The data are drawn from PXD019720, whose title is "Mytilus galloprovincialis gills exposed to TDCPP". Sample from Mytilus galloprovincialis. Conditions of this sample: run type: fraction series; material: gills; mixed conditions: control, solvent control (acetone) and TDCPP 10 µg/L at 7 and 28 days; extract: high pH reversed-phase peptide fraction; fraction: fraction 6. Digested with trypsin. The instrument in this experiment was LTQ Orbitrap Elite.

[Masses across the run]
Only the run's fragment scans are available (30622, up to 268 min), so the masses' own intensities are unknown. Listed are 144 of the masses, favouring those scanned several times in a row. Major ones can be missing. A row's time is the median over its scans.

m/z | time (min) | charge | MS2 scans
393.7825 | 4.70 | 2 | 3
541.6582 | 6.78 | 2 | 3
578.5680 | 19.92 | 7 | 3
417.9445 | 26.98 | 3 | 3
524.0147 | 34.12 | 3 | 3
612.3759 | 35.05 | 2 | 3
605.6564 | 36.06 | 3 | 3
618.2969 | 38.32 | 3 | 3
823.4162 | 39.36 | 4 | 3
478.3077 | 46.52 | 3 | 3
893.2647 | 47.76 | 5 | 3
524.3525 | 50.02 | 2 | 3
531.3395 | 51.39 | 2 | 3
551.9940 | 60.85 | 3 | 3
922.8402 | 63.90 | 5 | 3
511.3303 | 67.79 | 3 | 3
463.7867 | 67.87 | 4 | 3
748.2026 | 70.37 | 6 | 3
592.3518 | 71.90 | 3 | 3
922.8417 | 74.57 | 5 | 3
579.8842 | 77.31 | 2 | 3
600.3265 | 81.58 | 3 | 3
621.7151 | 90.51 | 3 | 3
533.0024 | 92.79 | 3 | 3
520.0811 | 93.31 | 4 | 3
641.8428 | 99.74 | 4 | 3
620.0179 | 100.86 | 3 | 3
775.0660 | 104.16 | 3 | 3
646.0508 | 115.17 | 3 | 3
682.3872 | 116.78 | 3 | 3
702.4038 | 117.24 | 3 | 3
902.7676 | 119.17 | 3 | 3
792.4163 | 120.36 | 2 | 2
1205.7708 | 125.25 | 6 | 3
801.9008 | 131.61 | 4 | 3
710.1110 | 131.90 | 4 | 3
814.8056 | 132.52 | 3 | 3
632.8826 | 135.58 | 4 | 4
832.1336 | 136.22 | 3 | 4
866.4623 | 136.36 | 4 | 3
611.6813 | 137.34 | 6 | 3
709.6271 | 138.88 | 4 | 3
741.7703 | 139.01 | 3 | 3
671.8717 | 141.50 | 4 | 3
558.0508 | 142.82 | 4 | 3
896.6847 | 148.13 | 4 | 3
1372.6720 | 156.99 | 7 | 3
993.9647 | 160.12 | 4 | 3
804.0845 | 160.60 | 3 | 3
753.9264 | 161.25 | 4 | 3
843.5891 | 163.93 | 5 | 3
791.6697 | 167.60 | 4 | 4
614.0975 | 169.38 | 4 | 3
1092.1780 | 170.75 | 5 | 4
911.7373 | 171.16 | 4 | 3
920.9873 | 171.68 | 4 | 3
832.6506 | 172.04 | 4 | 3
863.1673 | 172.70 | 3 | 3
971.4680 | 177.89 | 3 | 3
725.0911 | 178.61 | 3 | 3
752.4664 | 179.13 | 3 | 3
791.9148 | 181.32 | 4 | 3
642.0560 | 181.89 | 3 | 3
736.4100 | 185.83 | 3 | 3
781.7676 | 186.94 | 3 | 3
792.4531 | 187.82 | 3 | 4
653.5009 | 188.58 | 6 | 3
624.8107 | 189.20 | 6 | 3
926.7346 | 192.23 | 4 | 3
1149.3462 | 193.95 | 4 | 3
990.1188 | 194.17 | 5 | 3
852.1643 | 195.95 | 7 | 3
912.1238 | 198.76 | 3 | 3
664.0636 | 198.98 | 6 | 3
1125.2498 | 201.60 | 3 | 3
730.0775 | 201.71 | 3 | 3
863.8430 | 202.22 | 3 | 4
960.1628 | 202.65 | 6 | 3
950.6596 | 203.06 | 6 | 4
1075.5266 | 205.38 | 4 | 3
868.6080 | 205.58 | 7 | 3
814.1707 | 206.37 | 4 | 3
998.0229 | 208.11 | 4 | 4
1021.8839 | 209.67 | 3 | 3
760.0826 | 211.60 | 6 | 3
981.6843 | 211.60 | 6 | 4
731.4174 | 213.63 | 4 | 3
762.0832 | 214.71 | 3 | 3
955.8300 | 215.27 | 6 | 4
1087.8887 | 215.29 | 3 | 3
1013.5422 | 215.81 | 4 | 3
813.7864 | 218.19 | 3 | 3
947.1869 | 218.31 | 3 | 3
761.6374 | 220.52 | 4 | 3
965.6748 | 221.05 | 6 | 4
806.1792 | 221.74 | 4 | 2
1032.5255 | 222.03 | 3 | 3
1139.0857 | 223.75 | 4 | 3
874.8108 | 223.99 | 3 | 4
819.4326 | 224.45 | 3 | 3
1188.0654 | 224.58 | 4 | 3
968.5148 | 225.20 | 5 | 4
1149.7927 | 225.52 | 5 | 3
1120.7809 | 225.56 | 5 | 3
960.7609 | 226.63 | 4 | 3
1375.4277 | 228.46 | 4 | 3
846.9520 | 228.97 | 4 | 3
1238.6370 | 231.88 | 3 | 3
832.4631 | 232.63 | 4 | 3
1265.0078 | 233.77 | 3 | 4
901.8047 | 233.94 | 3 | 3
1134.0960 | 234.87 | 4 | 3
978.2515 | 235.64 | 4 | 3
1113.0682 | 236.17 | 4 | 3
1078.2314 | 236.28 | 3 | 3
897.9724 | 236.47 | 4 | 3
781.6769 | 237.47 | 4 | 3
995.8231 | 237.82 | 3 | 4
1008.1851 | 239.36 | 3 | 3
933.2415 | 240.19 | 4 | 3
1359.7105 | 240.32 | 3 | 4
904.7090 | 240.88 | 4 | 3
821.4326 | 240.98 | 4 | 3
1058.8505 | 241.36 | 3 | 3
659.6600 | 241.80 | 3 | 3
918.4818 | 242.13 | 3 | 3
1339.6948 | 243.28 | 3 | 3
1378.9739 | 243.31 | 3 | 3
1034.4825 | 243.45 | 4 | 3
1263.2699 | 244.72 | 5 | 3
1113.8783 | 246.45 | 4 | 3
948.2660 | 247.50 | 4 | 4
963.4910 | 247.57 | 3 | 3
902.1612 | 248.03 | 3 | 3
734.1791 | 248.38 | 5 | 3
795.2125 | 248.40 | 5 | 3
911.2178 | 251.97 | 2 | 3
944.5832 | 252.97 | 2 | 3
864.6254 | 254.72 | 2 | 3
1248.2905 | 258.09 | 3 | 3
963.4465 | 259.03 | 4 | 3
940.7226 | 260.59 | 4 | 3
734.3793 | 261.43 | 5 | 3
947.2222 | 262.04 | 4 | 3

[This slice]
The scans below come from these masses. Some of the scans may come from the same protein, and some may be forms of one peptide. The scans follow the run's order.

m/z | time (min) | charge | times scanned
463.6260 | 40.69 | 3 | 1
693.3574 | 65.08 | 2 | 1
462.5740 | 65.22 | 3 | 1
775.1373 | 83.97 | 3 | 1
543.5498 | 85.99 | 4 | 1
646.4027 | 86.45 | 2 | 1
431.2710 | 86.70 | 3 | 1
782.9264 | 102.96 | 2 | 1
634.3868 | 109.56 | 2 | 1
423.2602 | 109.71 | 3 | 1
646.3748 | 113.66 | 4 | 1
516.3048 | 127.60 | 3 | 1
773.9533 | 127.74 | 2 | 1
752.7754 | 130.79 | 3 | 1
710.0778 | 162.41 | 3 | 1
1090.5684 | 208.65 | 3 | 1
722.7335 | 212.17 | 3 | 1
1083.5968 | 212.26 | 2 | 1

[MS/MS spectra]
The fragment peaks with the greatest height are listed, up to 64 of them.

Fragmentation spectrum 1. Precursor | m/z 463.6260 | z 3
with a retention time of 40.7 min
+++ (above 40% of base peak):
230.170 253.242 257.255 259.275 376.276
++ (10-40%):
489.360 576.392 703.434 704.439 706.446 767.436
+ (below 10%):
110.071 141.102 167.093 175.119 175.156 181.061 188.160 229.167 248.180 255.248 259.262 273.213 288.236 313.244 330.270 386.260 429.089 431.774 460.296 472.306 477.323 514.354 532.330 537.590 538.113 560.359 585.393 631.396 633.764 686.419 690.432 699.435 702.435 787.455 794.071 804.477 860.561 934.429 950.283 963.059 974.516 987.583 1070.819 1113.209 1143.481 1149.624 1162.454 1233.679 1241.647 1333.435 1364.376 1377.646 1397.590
Peak labels: 376.276 = y1 +K(tmt), 489.360 = y2 +L, 576.392 = y3 +S, 690.432 = y4 +N, 804.477 = y5 +N, 585.393 = b4, 699.435 = b5 +N, 787.455 = y5-NH3, 230.170 = cleaved tag
Best hit: AGVK(tmt)NNSLK(tmt) (secure)
Protein: Histone H1/5 (MGAL_10B020906, A0A8B6HL96)

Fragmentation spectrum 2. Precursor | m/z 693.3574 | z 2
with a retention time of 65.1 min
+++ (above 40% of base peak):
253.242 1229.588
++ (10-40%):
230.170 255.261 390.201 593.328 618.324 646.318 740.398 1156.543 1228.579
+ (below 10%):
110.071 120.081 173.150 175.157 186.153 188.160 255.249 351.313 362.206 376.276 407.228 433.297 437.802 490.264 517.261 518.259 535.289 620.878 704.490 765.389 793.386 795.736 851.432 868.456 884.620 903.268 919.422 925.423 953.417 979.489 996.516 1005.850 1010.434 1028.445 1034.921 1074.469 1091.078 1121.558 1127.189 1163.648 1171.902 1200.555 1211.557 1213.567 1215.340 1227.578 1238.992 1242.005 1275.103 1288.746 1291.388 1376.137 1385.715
Peak labels: 376.276 = y1 +K(tmt), 433.297 = y2 +G, 593.328 = y3 +C(cam), 740.398 = y4 +F, 868.456 = y5 +Q, 996.516 = y6 +Q, 390.201 = b1 +(tmt)-C(cam), 518.259 = b2 +Q, 646.318 = b3 +Q, 793.386 = b4 +F, 953.417 = b5 +C(cam), 1010.434 = b6 +G, 851.432 = y5-NH3, 979.489 = y6-NH3, 362.206 = a1, 490.264 = a2, 618.324 = a3, 765.389 = a4, 925.423 = a5, 1385.715 = prec, 120.081 = F immonium, 230.170 = cleaved tag
Best hit: (tmt)-C(cam)QQFC(cam)GK(tmt) (secure)
Protein: Uncharacterized protein (MGAL_10B059456, A0A8B6EXX5)

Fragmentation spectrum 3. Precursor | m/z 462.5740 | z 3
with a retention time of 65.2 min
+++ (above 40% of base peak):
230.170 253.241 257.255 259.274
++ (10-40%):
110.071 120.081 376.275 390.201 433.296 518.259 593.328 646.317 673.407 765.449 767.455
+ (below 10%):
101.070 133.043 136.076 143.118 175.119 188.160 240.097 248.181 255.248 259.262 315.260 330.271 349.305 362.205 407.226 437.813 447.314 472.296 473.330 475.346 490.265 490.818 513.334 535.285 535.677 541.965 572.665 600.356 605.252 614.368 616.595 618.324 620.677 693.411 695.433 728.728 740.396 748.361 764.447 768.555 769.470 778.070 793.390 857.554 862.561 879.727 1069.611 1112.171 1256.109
Same neutral mass as scan 2, in a different charge state and at about the same time. The peaks in common include that scan's b1, b2, b3, b4, y1, y2, y3 and y4.
Peak labels: 376.275 = y1 +K(tmt), 433.296 = y2 +G, 593.328 = y3 +C(cam), 740.396 = y4 +F, 390.201 = b1 +(tmt)-C(cam), 518.259 = b2 +Q, 646.317 = b3 +Q, 793.390 = b4 +F, 362.205 = a1, 490.265 = a2, 618.324 = a3, 101.070 = Q immonium, 120.081 = F immonium, 133.043 = C(cam) immonium, 230.170 = cleaved tag
Best hit: (tmt)-C(cam)QQFC(cam)GK(tmt) (secure)
Protein: Uncharacterized protein (MGAL_10B059456, A0A8B6EXX5)

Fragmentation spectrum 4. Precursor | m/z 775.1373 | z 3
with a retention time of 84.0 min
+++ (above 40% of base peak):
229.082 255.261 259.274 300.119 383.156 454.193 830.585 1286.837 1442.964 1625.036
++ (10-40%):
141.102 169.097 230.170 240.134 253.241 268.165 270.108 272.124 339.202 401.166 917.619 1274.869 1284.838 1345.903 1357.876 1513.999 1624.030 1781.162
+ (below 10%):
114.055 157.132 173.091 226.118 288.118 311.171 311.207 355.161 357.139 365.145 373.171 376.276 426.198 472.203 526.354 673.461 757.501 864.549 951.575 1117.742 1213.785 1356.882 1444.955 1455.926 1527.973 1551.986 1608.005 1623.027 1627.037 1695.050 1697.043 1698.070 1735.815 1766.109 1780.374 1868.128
Peak labels: 376.276 = y1 +K(tmt), 830.585 = y3 +PK(tmt), 917.619 = y4 +S, 1274.869 = y5 +K(tmt), 1345.903 = y6 +A, 673.461 = y6(2+), 1442.964 = y7 +P, 1513.999 = y8 +A, 757.501 = y8(2+), 1781.162 = y11 +PAV, 114.055 = b1 +(ac)-A, 229.082 = b2 +D, 300.119 = b3 +A, 401.166 = b4 +T, 472.203 = b5 +A, 383.156 = b4-H2O, 454.193 = b5-H2O, 272.124 = a3, 373.171 = a4, 141.102 = AP-CO internal, 169.097 = AP internal, 173.091 = AT internal, 240.134 = AAP internal, 268.165 = PAV internal, 270.108 = DAT-H2O internal, 288.118 = DAT internal, 311.171 = AAPA internal, 339.202 = APAV internal, 526.354 = PAK(tmt) internal, 230.170 = cleaved tag
Best hit: (ac)-ADATAAPAVAPAK(tmt)SPK(tmt)K(tmt) (secure)
Protein: Histone H1/5 (MGAL_10B020906, A0A8B6HL96)

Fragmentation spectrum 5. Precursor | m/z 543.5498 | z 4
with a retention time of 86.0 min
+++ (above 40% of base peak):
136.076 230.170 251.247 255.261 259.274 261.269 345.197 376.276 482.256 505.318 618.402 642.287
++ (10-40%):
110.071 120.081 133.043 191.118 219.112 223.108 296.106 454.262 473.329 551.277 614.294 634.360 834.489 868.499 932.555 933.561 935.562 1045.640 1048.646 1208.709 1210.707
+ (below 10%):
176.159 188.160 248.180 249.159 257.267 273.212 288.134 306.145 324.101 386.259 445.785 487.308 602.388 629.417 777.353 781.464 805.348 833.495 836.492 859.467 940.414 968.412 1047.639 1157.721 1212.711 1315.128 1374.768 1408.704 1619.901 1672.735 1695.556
Peak labels: 376.276 = y1 +K(tmt), 505.318 = y2 +E, 634.360 = y3 +E, 602.388 = y6(2+) +LVK(tmt), 345.197 = b1 +(tmt)-D, 482.256 = b2 +H, 642.287 = b3 +C(cam), 805.348 = b4 +Y, 968.412 = b5 +Y, 487.308 = y2-H2O, 454.262 = a2, 614.294 = a3, 777.353 = a4, 940.414 = a5, 110.071 = H immonium, 133.043 = C(cam) immonium, 136.076 = Y immonium, 230.170 = cleaved tag
Best hit: (tmt)-DHC(cam)YYLVK(tmt)EEK(tmt) (secure)
Protein: C-type lectin domain-containing protein (MGAL_10B070121, A0A8B6HL76)

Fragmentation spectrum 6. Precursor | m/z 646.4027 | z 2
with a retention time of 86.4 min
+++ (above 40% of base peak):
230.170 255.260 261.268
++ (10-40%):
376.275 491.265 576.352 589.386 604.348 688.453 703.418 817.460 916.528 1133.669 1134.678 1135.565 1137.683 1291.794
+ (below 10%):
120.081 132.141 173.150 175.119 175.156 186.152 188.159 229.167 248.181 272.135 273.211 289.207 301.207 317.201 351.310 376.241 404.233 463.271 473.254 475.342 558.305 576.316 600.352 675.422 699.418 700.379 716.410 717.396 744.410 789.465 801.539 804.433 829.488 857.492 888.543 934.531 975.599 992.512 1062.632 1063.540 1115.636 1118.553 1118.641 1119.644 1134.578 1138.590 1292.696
Peak labels: 376.275 = y1 +K(tmt), 475.342 = y2 +V, 589.386 = y3 +N, 688.453 = y4 +V, 801.539 = y5 +L, 975.599 = y7 +SS, 317.201 = b1 +(tmt)-S, 404.233 = b2 +S, 491.265 = b3 +S, 604.348 = b4 +L, 703.418 = b5 +V, 817.460 = b6 +N, 916.528 = b7 +V, 473.254 = b3-H2O, 289.207 = a1, 376.241 = a2, 463.271 = a3, 576.352 = a4, 675.422 = a5, 789.465 = a6, 1291.794 = prec, 230.170 = cleaved tag
Best hit: (tmt)-SSSLVNVK(tmt) (secure)
Protein: C-type lectin domain-containing protein (MGAL_10B070121, A0A8B6HL76)
Probably co-isolated: (tmt)-ASTSPALFNR, charge 2, m/z 646.86; its peaks: 175.119 = y1, 576.316 = b4, 744.410 = b6, 804.433 = y7, 857.492 = b7, 992.512 = y9

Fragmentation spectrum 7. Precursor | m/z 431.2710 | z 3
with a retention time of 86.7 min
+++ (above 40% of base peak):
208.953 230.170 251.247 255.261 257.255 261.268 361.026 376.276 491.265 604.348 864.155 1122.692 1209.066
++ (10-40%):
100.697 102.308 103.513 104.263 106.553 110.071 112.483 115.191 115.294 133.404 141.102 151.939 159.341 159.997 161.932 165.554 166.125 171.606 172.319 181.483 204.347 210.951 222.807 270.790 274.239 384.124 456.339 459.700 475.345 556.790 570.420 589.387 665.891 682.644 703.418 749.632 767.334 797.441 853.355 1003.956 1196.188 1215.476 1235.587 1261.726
Same neutral mass as scan 6, in a different charge state and at about the same time. Recurring here: scan 6's b3, b4, b5, y1, y2 and y3.
Peak labels: 376.276 = y1 +K(tmt), 475.345 = y2 +V, 589.387 = y3 +N, 491.265 = b3 +(tmt)-SSS, 604.348 = b4 +L, 703.418 = b5 +V, 230.170 = cleaved tag
Best hit: (tmt)-SSSLVNVK(tmt) (probable)
Protein: C-type lectin domain-containing protein (MGAL_10B070121, A0A8B6HL76)

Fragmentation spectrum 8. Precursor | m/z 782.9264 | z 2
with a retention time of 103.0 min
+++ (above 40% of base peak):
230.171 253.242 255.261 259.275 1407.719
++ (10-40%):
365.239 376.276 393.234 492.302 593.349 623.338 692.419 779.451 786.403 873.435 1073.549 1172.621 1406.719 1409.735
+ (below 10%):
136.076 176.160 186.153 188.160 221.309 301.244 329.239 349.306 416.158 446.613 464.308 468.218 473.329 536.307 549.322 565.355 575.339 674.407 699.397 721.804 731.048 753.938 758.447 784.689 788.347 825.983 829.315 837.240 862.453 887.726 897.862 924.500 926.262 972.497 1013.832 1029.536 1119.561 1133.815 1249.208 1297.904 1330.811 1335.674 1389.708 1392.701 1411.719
Peak labels: 376.276 = y1 +K(tmt), 536.307 = y2 +C(cam), 623.338 = y3 +S, 786.403 = y4 +Y, 873.435 = y5 +S, 972.497 = y6 +V, 1073.549 = y7 +T, 1172.621 = y8 +V, 393.234 = b1 +(tmt)-Y, 492.302 = b2 +V, 593.349 = b3 +T, 692.419 = b4 +V, 779.451 = b5 +S, 575.339 = b3-H2O, 674.407 = b4-H2O, 924.500 = b6-H2O, 365.239 = a1, 464.308 = a2, 565.355 = a3, 136.076 = Y immonium, 230.171 = cleaved tag
Best hit: (tmt)-YVTVSYSC(cam)K(tmt) (secure)
Protein: Uncharacterized protein (MGAL_10B059456, A0A8B6EXX5)

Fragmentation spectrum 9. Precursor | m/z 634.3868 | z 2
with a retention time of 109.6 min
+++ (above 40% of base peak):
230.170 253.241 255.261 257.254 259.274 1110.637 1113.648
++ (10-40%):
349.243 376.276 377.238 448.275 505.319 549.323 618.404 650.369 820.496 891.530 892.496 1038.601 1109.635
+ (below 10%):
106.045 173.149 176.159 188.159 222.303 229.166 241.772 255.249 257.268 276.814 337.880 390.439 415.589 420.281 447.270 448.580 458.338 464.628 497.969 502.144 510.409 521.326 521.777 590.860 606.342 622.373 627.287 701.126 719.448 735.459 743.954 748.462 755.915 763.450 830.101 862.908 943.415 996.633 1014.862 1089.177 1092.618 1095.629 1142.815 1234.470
Peak labels: 376.276 = y1 +K(tmt), 505.319 = y2 +E, 618.404 = y3 +L, 719.448 = y4 +T, 820.496 = y5 +T, 891.530 = y6 +A, 377.238 = b1 +(tmt)-F, 448.275 = b2 +A, 549.323 = b3 +T, 650.369 = b4 +T, 763.450 = b5 +L, 892.496 = b6 +E, 349.243 = a1, 420.281 = a2, 521.326 = a3, 622.373 = a4, 735.459 = a5, 230.170 = cleaved tag
Best hit: (tmt)-FATTLEK(tmt) (secure)
Protein: Isocitrate dehydrogenase [NADP] (I1VYX4)

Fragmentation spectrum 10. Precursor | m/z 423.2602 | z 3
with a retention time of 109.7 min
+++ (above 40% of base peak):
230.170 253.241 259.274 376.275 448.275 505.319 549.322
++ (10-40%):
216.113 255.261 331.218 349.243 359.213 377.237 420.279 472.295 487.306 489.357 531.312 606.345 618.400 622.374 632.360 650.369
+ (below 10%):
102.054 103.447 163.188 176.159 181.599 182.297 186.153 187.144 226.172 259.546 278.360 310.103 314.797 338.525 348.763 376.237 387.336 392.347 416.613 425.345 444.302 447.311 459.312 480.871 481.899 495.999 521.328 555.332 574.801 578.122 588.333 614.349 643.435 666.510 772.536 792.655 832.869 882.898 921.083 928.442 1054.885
Same neutral mass as scan 9, at another charge and at about the same time. Shared peaks include scan 9's b1, b2, b3, b4, y1, y2 and y3.
Peak labels: 376.275 = y1 +K(tmt), 505.319 = y2 +E, 618.400 = y3 +L, 377.237 = b1 +(tmt)-F, 448.275 = b2 +A, 549.322 = b3 +T, 650.369 = b4 +T, 487.306 = y2-H2O, 531.312 = b3-H2O, 632.360 = b4-H2O, 349.243 = a1, 420.279 = a2, 521.328 = a3, 622.374 = a4, 102.054 = E immonium, 230.170 = cleaved tag
Best hit: (tmt)-FATTLEK(tmt) (secure)
Protein: Isocitrate dehydrogenase [NADP] (I1VYX4)

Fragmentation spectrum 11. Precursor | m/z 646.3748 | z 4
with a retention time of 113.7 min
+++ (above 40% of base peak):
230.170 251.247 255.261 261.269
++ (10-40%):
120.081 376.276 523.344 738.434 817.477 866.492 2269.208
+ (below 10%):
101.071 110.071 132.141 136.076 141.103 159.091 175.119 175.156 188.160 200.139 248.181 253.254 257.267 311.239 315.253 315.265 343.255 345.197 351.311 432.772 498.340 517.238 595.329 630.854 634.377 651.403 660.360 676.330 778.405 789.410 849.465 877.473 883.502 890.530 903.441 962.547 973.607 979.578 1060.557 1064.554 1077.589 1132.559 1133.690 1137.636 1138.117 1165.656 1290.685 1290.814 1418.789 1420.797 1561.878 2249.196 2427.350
Peak labels: 376.276 = y1 +K(tmt), 523.344 = y2 +F, 651.403 = y3 +Q, 738.434 = y4 +S, 866.492 = y5 +Q, 979.578 = y6 +L, 1165.656 = y7 +W, 883.502 = y10(2+) +ENK(tmt), 345.197 = b1 +(tmt)-D, 817.477 = b3 +K(tmt)D, 1060.557 = b5 +EN, 634.377 = y3-NH3, 849.465 = y5-NH3, 962.547 = y6-NH3, 101.071 = Q immonium, 120.081 = F immonium, 159.091 = W immonium, 230.170 = cleaved tag
Best hit: (tmt)-DK(tmt)DENK(tmt)WLQSQFK(tmt) (secure)
Protein: C-type lectin domain-containing protein (MGAL_10B070121, A0A8B6HL76)

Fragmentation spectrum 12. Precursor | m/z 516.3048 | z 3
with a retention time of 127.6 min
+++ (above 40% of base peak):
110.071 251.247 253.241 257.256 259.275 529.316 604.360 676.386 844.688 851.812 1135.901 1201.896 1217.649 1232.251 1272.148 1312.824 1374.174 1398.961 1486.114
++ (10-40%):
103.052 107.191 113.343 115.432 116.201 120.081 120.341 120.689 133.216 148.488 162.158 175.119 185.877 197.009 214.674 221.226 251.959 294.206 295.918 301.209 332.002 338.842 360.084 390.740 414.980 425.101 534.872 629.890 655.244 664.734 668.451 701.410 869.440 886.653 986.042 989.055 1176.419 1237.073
Peak labels: 604.360 = y4, 701.410 = y5 +P, 301.209 = b1 +(tmt)-A, 529.316 = b3 +LD, 676.386 = b4 +F, 120.081 = F immonium
Best hit: (tmt)-ALDFVAPGNGK(tmt) (secure)
Protein: Isocitrate dehydrogenase [NADP] (I1VYX4)

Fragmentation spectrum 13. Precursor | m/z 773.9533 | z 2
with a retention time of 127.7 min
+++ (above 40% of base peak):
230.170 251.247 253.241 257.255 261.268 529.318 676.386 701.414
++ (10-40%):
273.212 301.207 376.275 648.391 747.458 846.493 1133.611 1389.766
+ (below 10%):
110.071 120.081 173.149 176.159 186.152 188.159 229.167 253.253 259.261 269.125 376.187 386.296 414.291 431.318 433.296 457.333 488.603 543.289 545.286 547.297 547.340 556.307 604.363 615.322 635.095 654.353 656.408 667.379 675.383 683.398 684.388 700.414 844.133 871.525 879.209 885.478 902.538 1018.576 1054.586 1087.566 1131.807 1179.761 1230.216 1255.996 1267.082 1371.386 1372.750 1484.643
The same neutral mass as scan 12, in a different charge state and at about the same time. The peaks in common include scan 12's b1, b3, b4, y4 and y5.
Peak labels: 376.275 = y1 +K(tmt), 433.296 = y2 +G, 547.340 = y3 +N, 604.363 = y4 +G, 701.414 = y5 +P, 871.525 = y7 +VA, 1133.611 = y9 +DF, 301.207 = b1 +(tmt)-A, 414.291 = b2 +L, 529.318 = b3 +D, 676.386 = b4 +F, 846.493 = b6 +VA, 684.388 = y5-NH3, 273.212 = a1, 386.296 = a2, 648.391 = a4, 269.125 = PGN internal, 376.187 = LDF internal, 120.081 = F immonium, 230.170 = cleaved tag
Best hit: (tmt)-ALDFVAPGNGK(tmt) (secure)
Protein: Isocitrate dehydrogenase [NADP] (I1VYX4)

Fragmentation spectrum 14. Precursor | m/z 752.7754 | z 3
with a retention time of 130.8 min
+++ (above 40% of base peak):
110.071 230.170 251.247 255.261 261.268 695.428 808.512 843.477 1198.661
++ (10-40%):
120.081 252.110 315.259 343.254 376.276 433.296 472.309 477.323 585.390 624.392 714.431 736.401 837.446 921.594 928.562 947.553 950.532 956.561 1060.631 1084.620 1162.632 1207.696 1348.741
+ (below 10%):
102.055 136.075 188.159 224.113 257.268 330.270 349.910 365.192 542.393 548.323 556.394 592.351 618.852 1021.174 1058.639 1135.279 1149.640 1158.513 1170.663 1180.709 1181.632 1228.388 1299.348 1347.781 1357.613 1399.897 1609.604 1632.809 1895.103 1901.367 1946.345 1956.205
Peak labels: 376.276 = y1 +K(tmt), 477.323 = y2 +T, 624.392 = y3 +F, 695.428 = y4 +A, 808.512 = y5 +L, 921.594 = y6 +I, 472.309 = b2 +K(tmt)N, 585.390 = b3 +I, 714.431 = b4 +E, 843.477 = b5 +E, 956.561 = b6 +L, 1084.620 = b7 +Q, 1198.661 = b8 +N, 1181.632 = b8-NH3, 330.270 = a1, 928.562 = a6, 1170.663 = a8, 224.113 = NH-CO internal, 252.110 = NH internal, 365.192 = NHI internal, 102.055 = E immonium, 110.071 = H immonium, 120.081 = F immonium, 230.170 = cleaved tag
Best hit: K(tmt)NIEELQNHILAFTK(tmt) (secure)
Protein: C-type lectin domain-containing protein (MGAL_10B070121, A0A8B6HL76)

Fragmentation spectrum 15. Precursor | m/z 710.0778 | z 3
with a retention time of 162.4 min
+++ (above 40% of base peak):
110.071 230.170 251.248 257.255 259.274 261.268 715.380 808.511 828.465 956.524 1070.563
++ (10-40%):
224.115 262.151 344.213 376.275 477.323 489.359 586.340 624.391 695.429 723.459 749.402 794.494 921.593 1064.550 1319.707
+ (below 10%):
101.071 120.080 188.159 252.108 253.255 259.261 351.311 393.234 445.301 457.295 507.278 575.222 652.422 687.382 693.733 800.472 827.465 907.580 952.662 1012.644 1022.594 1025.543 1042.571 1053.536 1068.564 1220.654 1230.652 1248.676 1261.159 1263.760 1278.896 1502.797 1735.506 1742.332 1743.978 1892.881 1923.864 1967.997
Against scan 14, this peptide measures about 128.09 Da lighter. The peaks in common include that scan's y1, y2, y3, y4, y5 and y6. Shifted by that mass: that scan's b2 to 344.213 (b1 here), b3 to 457.295 (b2 here), b4 to 586.340 (b3 here), b5 to 715.380 (b4 here), b6 to 828.465 (b5 here).
Peak labels: 376.275 = y1 +K(tmt), 477.323 = y2 +T, 624.391 = y3 +F, 695.429 = y4 +A, 808.511 = y5 +L, 921.593 = y6 +I, 344.213 = b1 +(tmt)-N, 457.295 = b2 +I, 586.340 = b3 +E, 715.380 = b4 +E, 828.465 = b5 +L, 956.524 = b6 +Q, 1070.563 = b7 +N, 827.465 = y12-H2O(2+), 1053.536 = b7-NH3, 687.382 = a4, 800.472 = a5, 1042.571 = a7, 224.115 = NH-CO internal, 252.108 = NH internal, 101.071 = Q immonium, 110.071 = H immonium, 120.080 = F immonium, 230.170 = cleaved tag
Best hit: (tmt)-NIEELQNHILAFTK(tmt) (secure)
Protein: C-type lectin domain-containing protein (MGAL_10B070121, A0A8B6HL76)

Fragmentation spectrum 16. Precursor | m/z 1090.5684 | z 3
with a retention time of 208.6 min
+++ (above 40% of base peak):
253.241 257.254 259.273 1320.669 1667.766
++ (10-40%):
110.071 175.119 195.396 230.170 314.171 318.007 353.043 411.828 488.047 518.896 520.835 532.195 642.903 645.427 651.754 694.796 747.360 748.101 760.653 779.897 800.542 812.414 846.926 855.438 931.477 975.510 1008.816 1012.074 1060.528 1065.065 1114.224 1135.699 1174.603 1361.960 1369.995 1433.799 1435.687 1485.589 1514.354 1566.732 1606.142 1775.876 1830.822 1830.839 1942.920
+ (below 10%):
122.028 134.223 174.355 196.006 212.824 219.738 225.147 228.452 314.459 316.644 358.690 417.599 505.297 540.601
Peak labels: 175.119 = y1 +R, 747.360 = y6, 931.477 = y8 +AI, 1060.528 = y9 +E, 1320.669 = y11 +FL, 1435.687 = y12 +D, 1566.732 = y13 +M, 1667.766 = y14 +T, 1830.839 = y15 +Y, 800.542 = b3 +(tmt)-NVK(tmt), 975.510 = b12(2+), 505.297 = b5-NH3(2+), 314.171 = LEA internal, 110.071 = H immonium, 230.170 = cleaved tag
Best hit: (tmt)-NVK(tmt)PEHYLYTMDFLEAISEELNR (probable)
Protein: Isocitrate dehydrogenase [NADP] (I1VYX4)

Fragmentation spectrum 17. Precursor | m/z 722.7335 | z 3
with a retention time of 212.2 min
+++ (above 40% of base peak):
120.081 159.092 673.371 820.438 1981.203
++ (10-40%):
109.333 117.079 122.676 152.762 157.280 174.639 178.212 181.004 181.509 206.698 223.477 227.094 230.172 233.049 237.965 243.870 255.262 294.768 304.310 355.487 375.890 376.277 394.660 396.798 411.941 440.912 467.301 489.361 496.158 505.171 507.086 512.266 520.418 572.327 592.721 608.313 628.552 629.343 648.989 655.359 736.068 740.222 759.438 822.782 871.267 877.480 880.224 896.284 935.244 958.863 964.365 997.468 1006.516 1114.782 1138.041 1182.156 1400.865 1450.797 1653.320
Peak labels: 376.277 = y1 +K(tmt), 489.361 = y2 +L, 877.480 = y6, 572.327 = b3 +(tmt)-DVQ, 673.371 = b4 +T, 820.438 = b5 +F, 1006.516 = b6 +W, 655.359 = b4-H2O, 120.081 = F immonium, 159.092 = W immonium, 230.172 = cleaved tag
Best hit: (tmt)-DVQTFWLGITDGDLK(tmt) (secure)
Protein: C-type lectin domain-containing protein (MGAL_10B070121, A0A8B6HL76)

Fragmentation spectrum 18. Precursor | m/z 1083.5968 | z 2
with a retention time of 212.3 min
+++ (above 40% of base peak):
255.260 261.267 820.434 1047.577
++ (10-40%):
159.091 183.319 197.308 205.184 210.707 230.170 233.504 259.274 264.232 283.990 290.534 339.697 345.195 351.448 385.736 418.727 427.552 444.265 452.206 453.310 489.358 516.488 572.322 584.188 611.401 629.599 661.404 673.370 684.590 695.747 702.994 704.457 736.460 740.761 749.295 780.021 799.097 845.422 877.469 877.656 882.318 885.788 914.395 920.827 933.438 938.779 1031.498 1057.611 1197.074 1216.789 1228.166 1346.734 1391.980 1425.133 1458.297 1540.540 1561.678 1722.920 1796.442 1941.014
Same neutral mass as scan 17, in a different charge state and at about the same time. The peaks in common include scan 17's b3, b4, b5, y2 and y6.
Peak labels: 489.358 = y2 +LK(tmt), 661.404 = y4 +GD, 877.469 = y6 +TD, 1047.577 = y8 +GI, 1346.734 = y10 +WL, 1722.920 = y13 +QTF, 345.195 = b1 +(tmt)-D, 444.265 = b2 +V, 572.322 = b3 +Q, 673.370 = b4 +T, 820.434 = b5 +F, 159.091 = W immonium, 230.170 = cleaved tag
Best hit: (tmt)-DVQTFWLGITDGDLK(tmt) (secure)
Protein: C-type lectin domain-containing protein (MGAL_10B070121, A0A8B6HL76)

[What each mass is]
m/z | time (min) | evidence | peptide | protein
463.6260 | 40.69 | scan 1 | AGVK(tmt)NNSLK(tmt) | Histone H1/5 (A0A8B6HL96)
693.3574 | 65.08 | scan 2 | (tmt)-C(cam)QQFC(cam)GK(tmt) | Uncharacterized protein (A0A8B6EXX5)
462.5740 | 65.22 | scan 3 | (tmt)-C(cam)QQFC(cam)GK(tmt) | Uncharacterized protein (A0A8B6EXX5)
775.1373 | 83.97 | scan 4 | (ac)-ADATAAPAVAPAK(tmt)SPK(tmt)K(tmt) | Histone H1/5 (A0A8B6HL96)
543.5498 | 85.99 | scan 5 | (tmt)-DHC(cam)YYLVK(tmt)EEK(tmt) | C-type lectin domain-containing protein (A0A8B6HL76)
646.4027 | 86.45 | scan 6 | (tmt)-SSSLVNVK(tmt) | C-type lectin domain-containing protein (A0A8B6HL76)
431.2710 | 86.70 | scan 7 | (tmt)-SSSLVNVK(tmt) | C-type lectin domain-containing protein (A0A8B6HL76)
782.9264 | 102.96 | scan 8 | (tmt)-YVTVSYSC(cam)K(tmt) | Uncharacterized protein (A0A8B6EXX5)
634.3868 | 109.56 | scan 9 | (tmt)-FATTLEK(tmt) | Isocitrate dehydrogenase [NADP] (I1VYX4)
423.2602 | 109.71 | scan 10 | (tmt)-FATTLEK(tmt) | Isocitrate dehydrogenase [NADP] (I1VYX4)
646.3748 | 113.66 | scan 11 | (tmt)-DK(tmt)DENK(tmt)WLQSQFK(tmt) | C-type lectin domain-containing protein (A0A8B6HL76)
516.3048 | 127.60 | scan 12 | (tmt)-ALDFVAPGNGK(tmt) | Isocitrate dehydrogenase [NADP] (I1VYX4)
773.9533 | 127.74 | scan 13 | (tmt)-ALDFVAPGNGK(tmt) | Isocitrate dehydrogenase [NADP] (I1VYX4)
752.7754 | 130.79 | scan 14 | K(tmt)NIEELQNHILAFTK(tmt) | C-type lectin domain-containing protein (A0A8B6HL76)
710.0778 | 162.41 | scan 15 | (tmt)-NIEELQNHILAFTK(tmt) | C-type lectin domain-containing protein (A0A8B6HL76)
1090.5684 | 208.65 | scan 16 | (tmt)-NVK(tmt)PEHYLYTMDFLEAISEELNR | Isocitrate dehydrogenase [NADP] (I1VYX4)
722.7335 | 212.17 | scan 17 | (tmt)-DVQTFWLGITDGDLK(tmt) | C-type lectin domain-containing protein (A0A8B6HL76)
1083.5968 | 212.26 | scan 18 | (tmt)-DVQTFWLGITDGDLK(tmt) | C-type lectin domain-containing protein (A0A8B6HL76)

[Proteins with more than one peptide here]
- Scans 1 and 4: 2 peptides of Histone H1/5 (MGAL_10B020906, A0A8B6HL96). These scans cover residues 2-18 and 82-90 of its 192 residues.
- Scans 2, 3 and 8: 2 peptides of Uncharacterized protein (MGAL_10B059456, A0A8B6EXX5). These scans cover residues 105-113 and 336-342 of its 1461 residues.
- Scans 5, 6, 7, 11, 14, 15, 17 and 18: 6 peptides of C-type lectin domain-containing protein (MGAL_10B070121, A0A8B6HL76). These scans cover residues 16-30, 59-69 and 82-117 of its 265 residues.
- Scans 9, 10, 12, 13 and 16: 3 peptides of Isocitrate dehydrogenase [NADP] (I1VYX4). These scans cover residues 179-189, 392-398 and 422-444 of its 448 residues.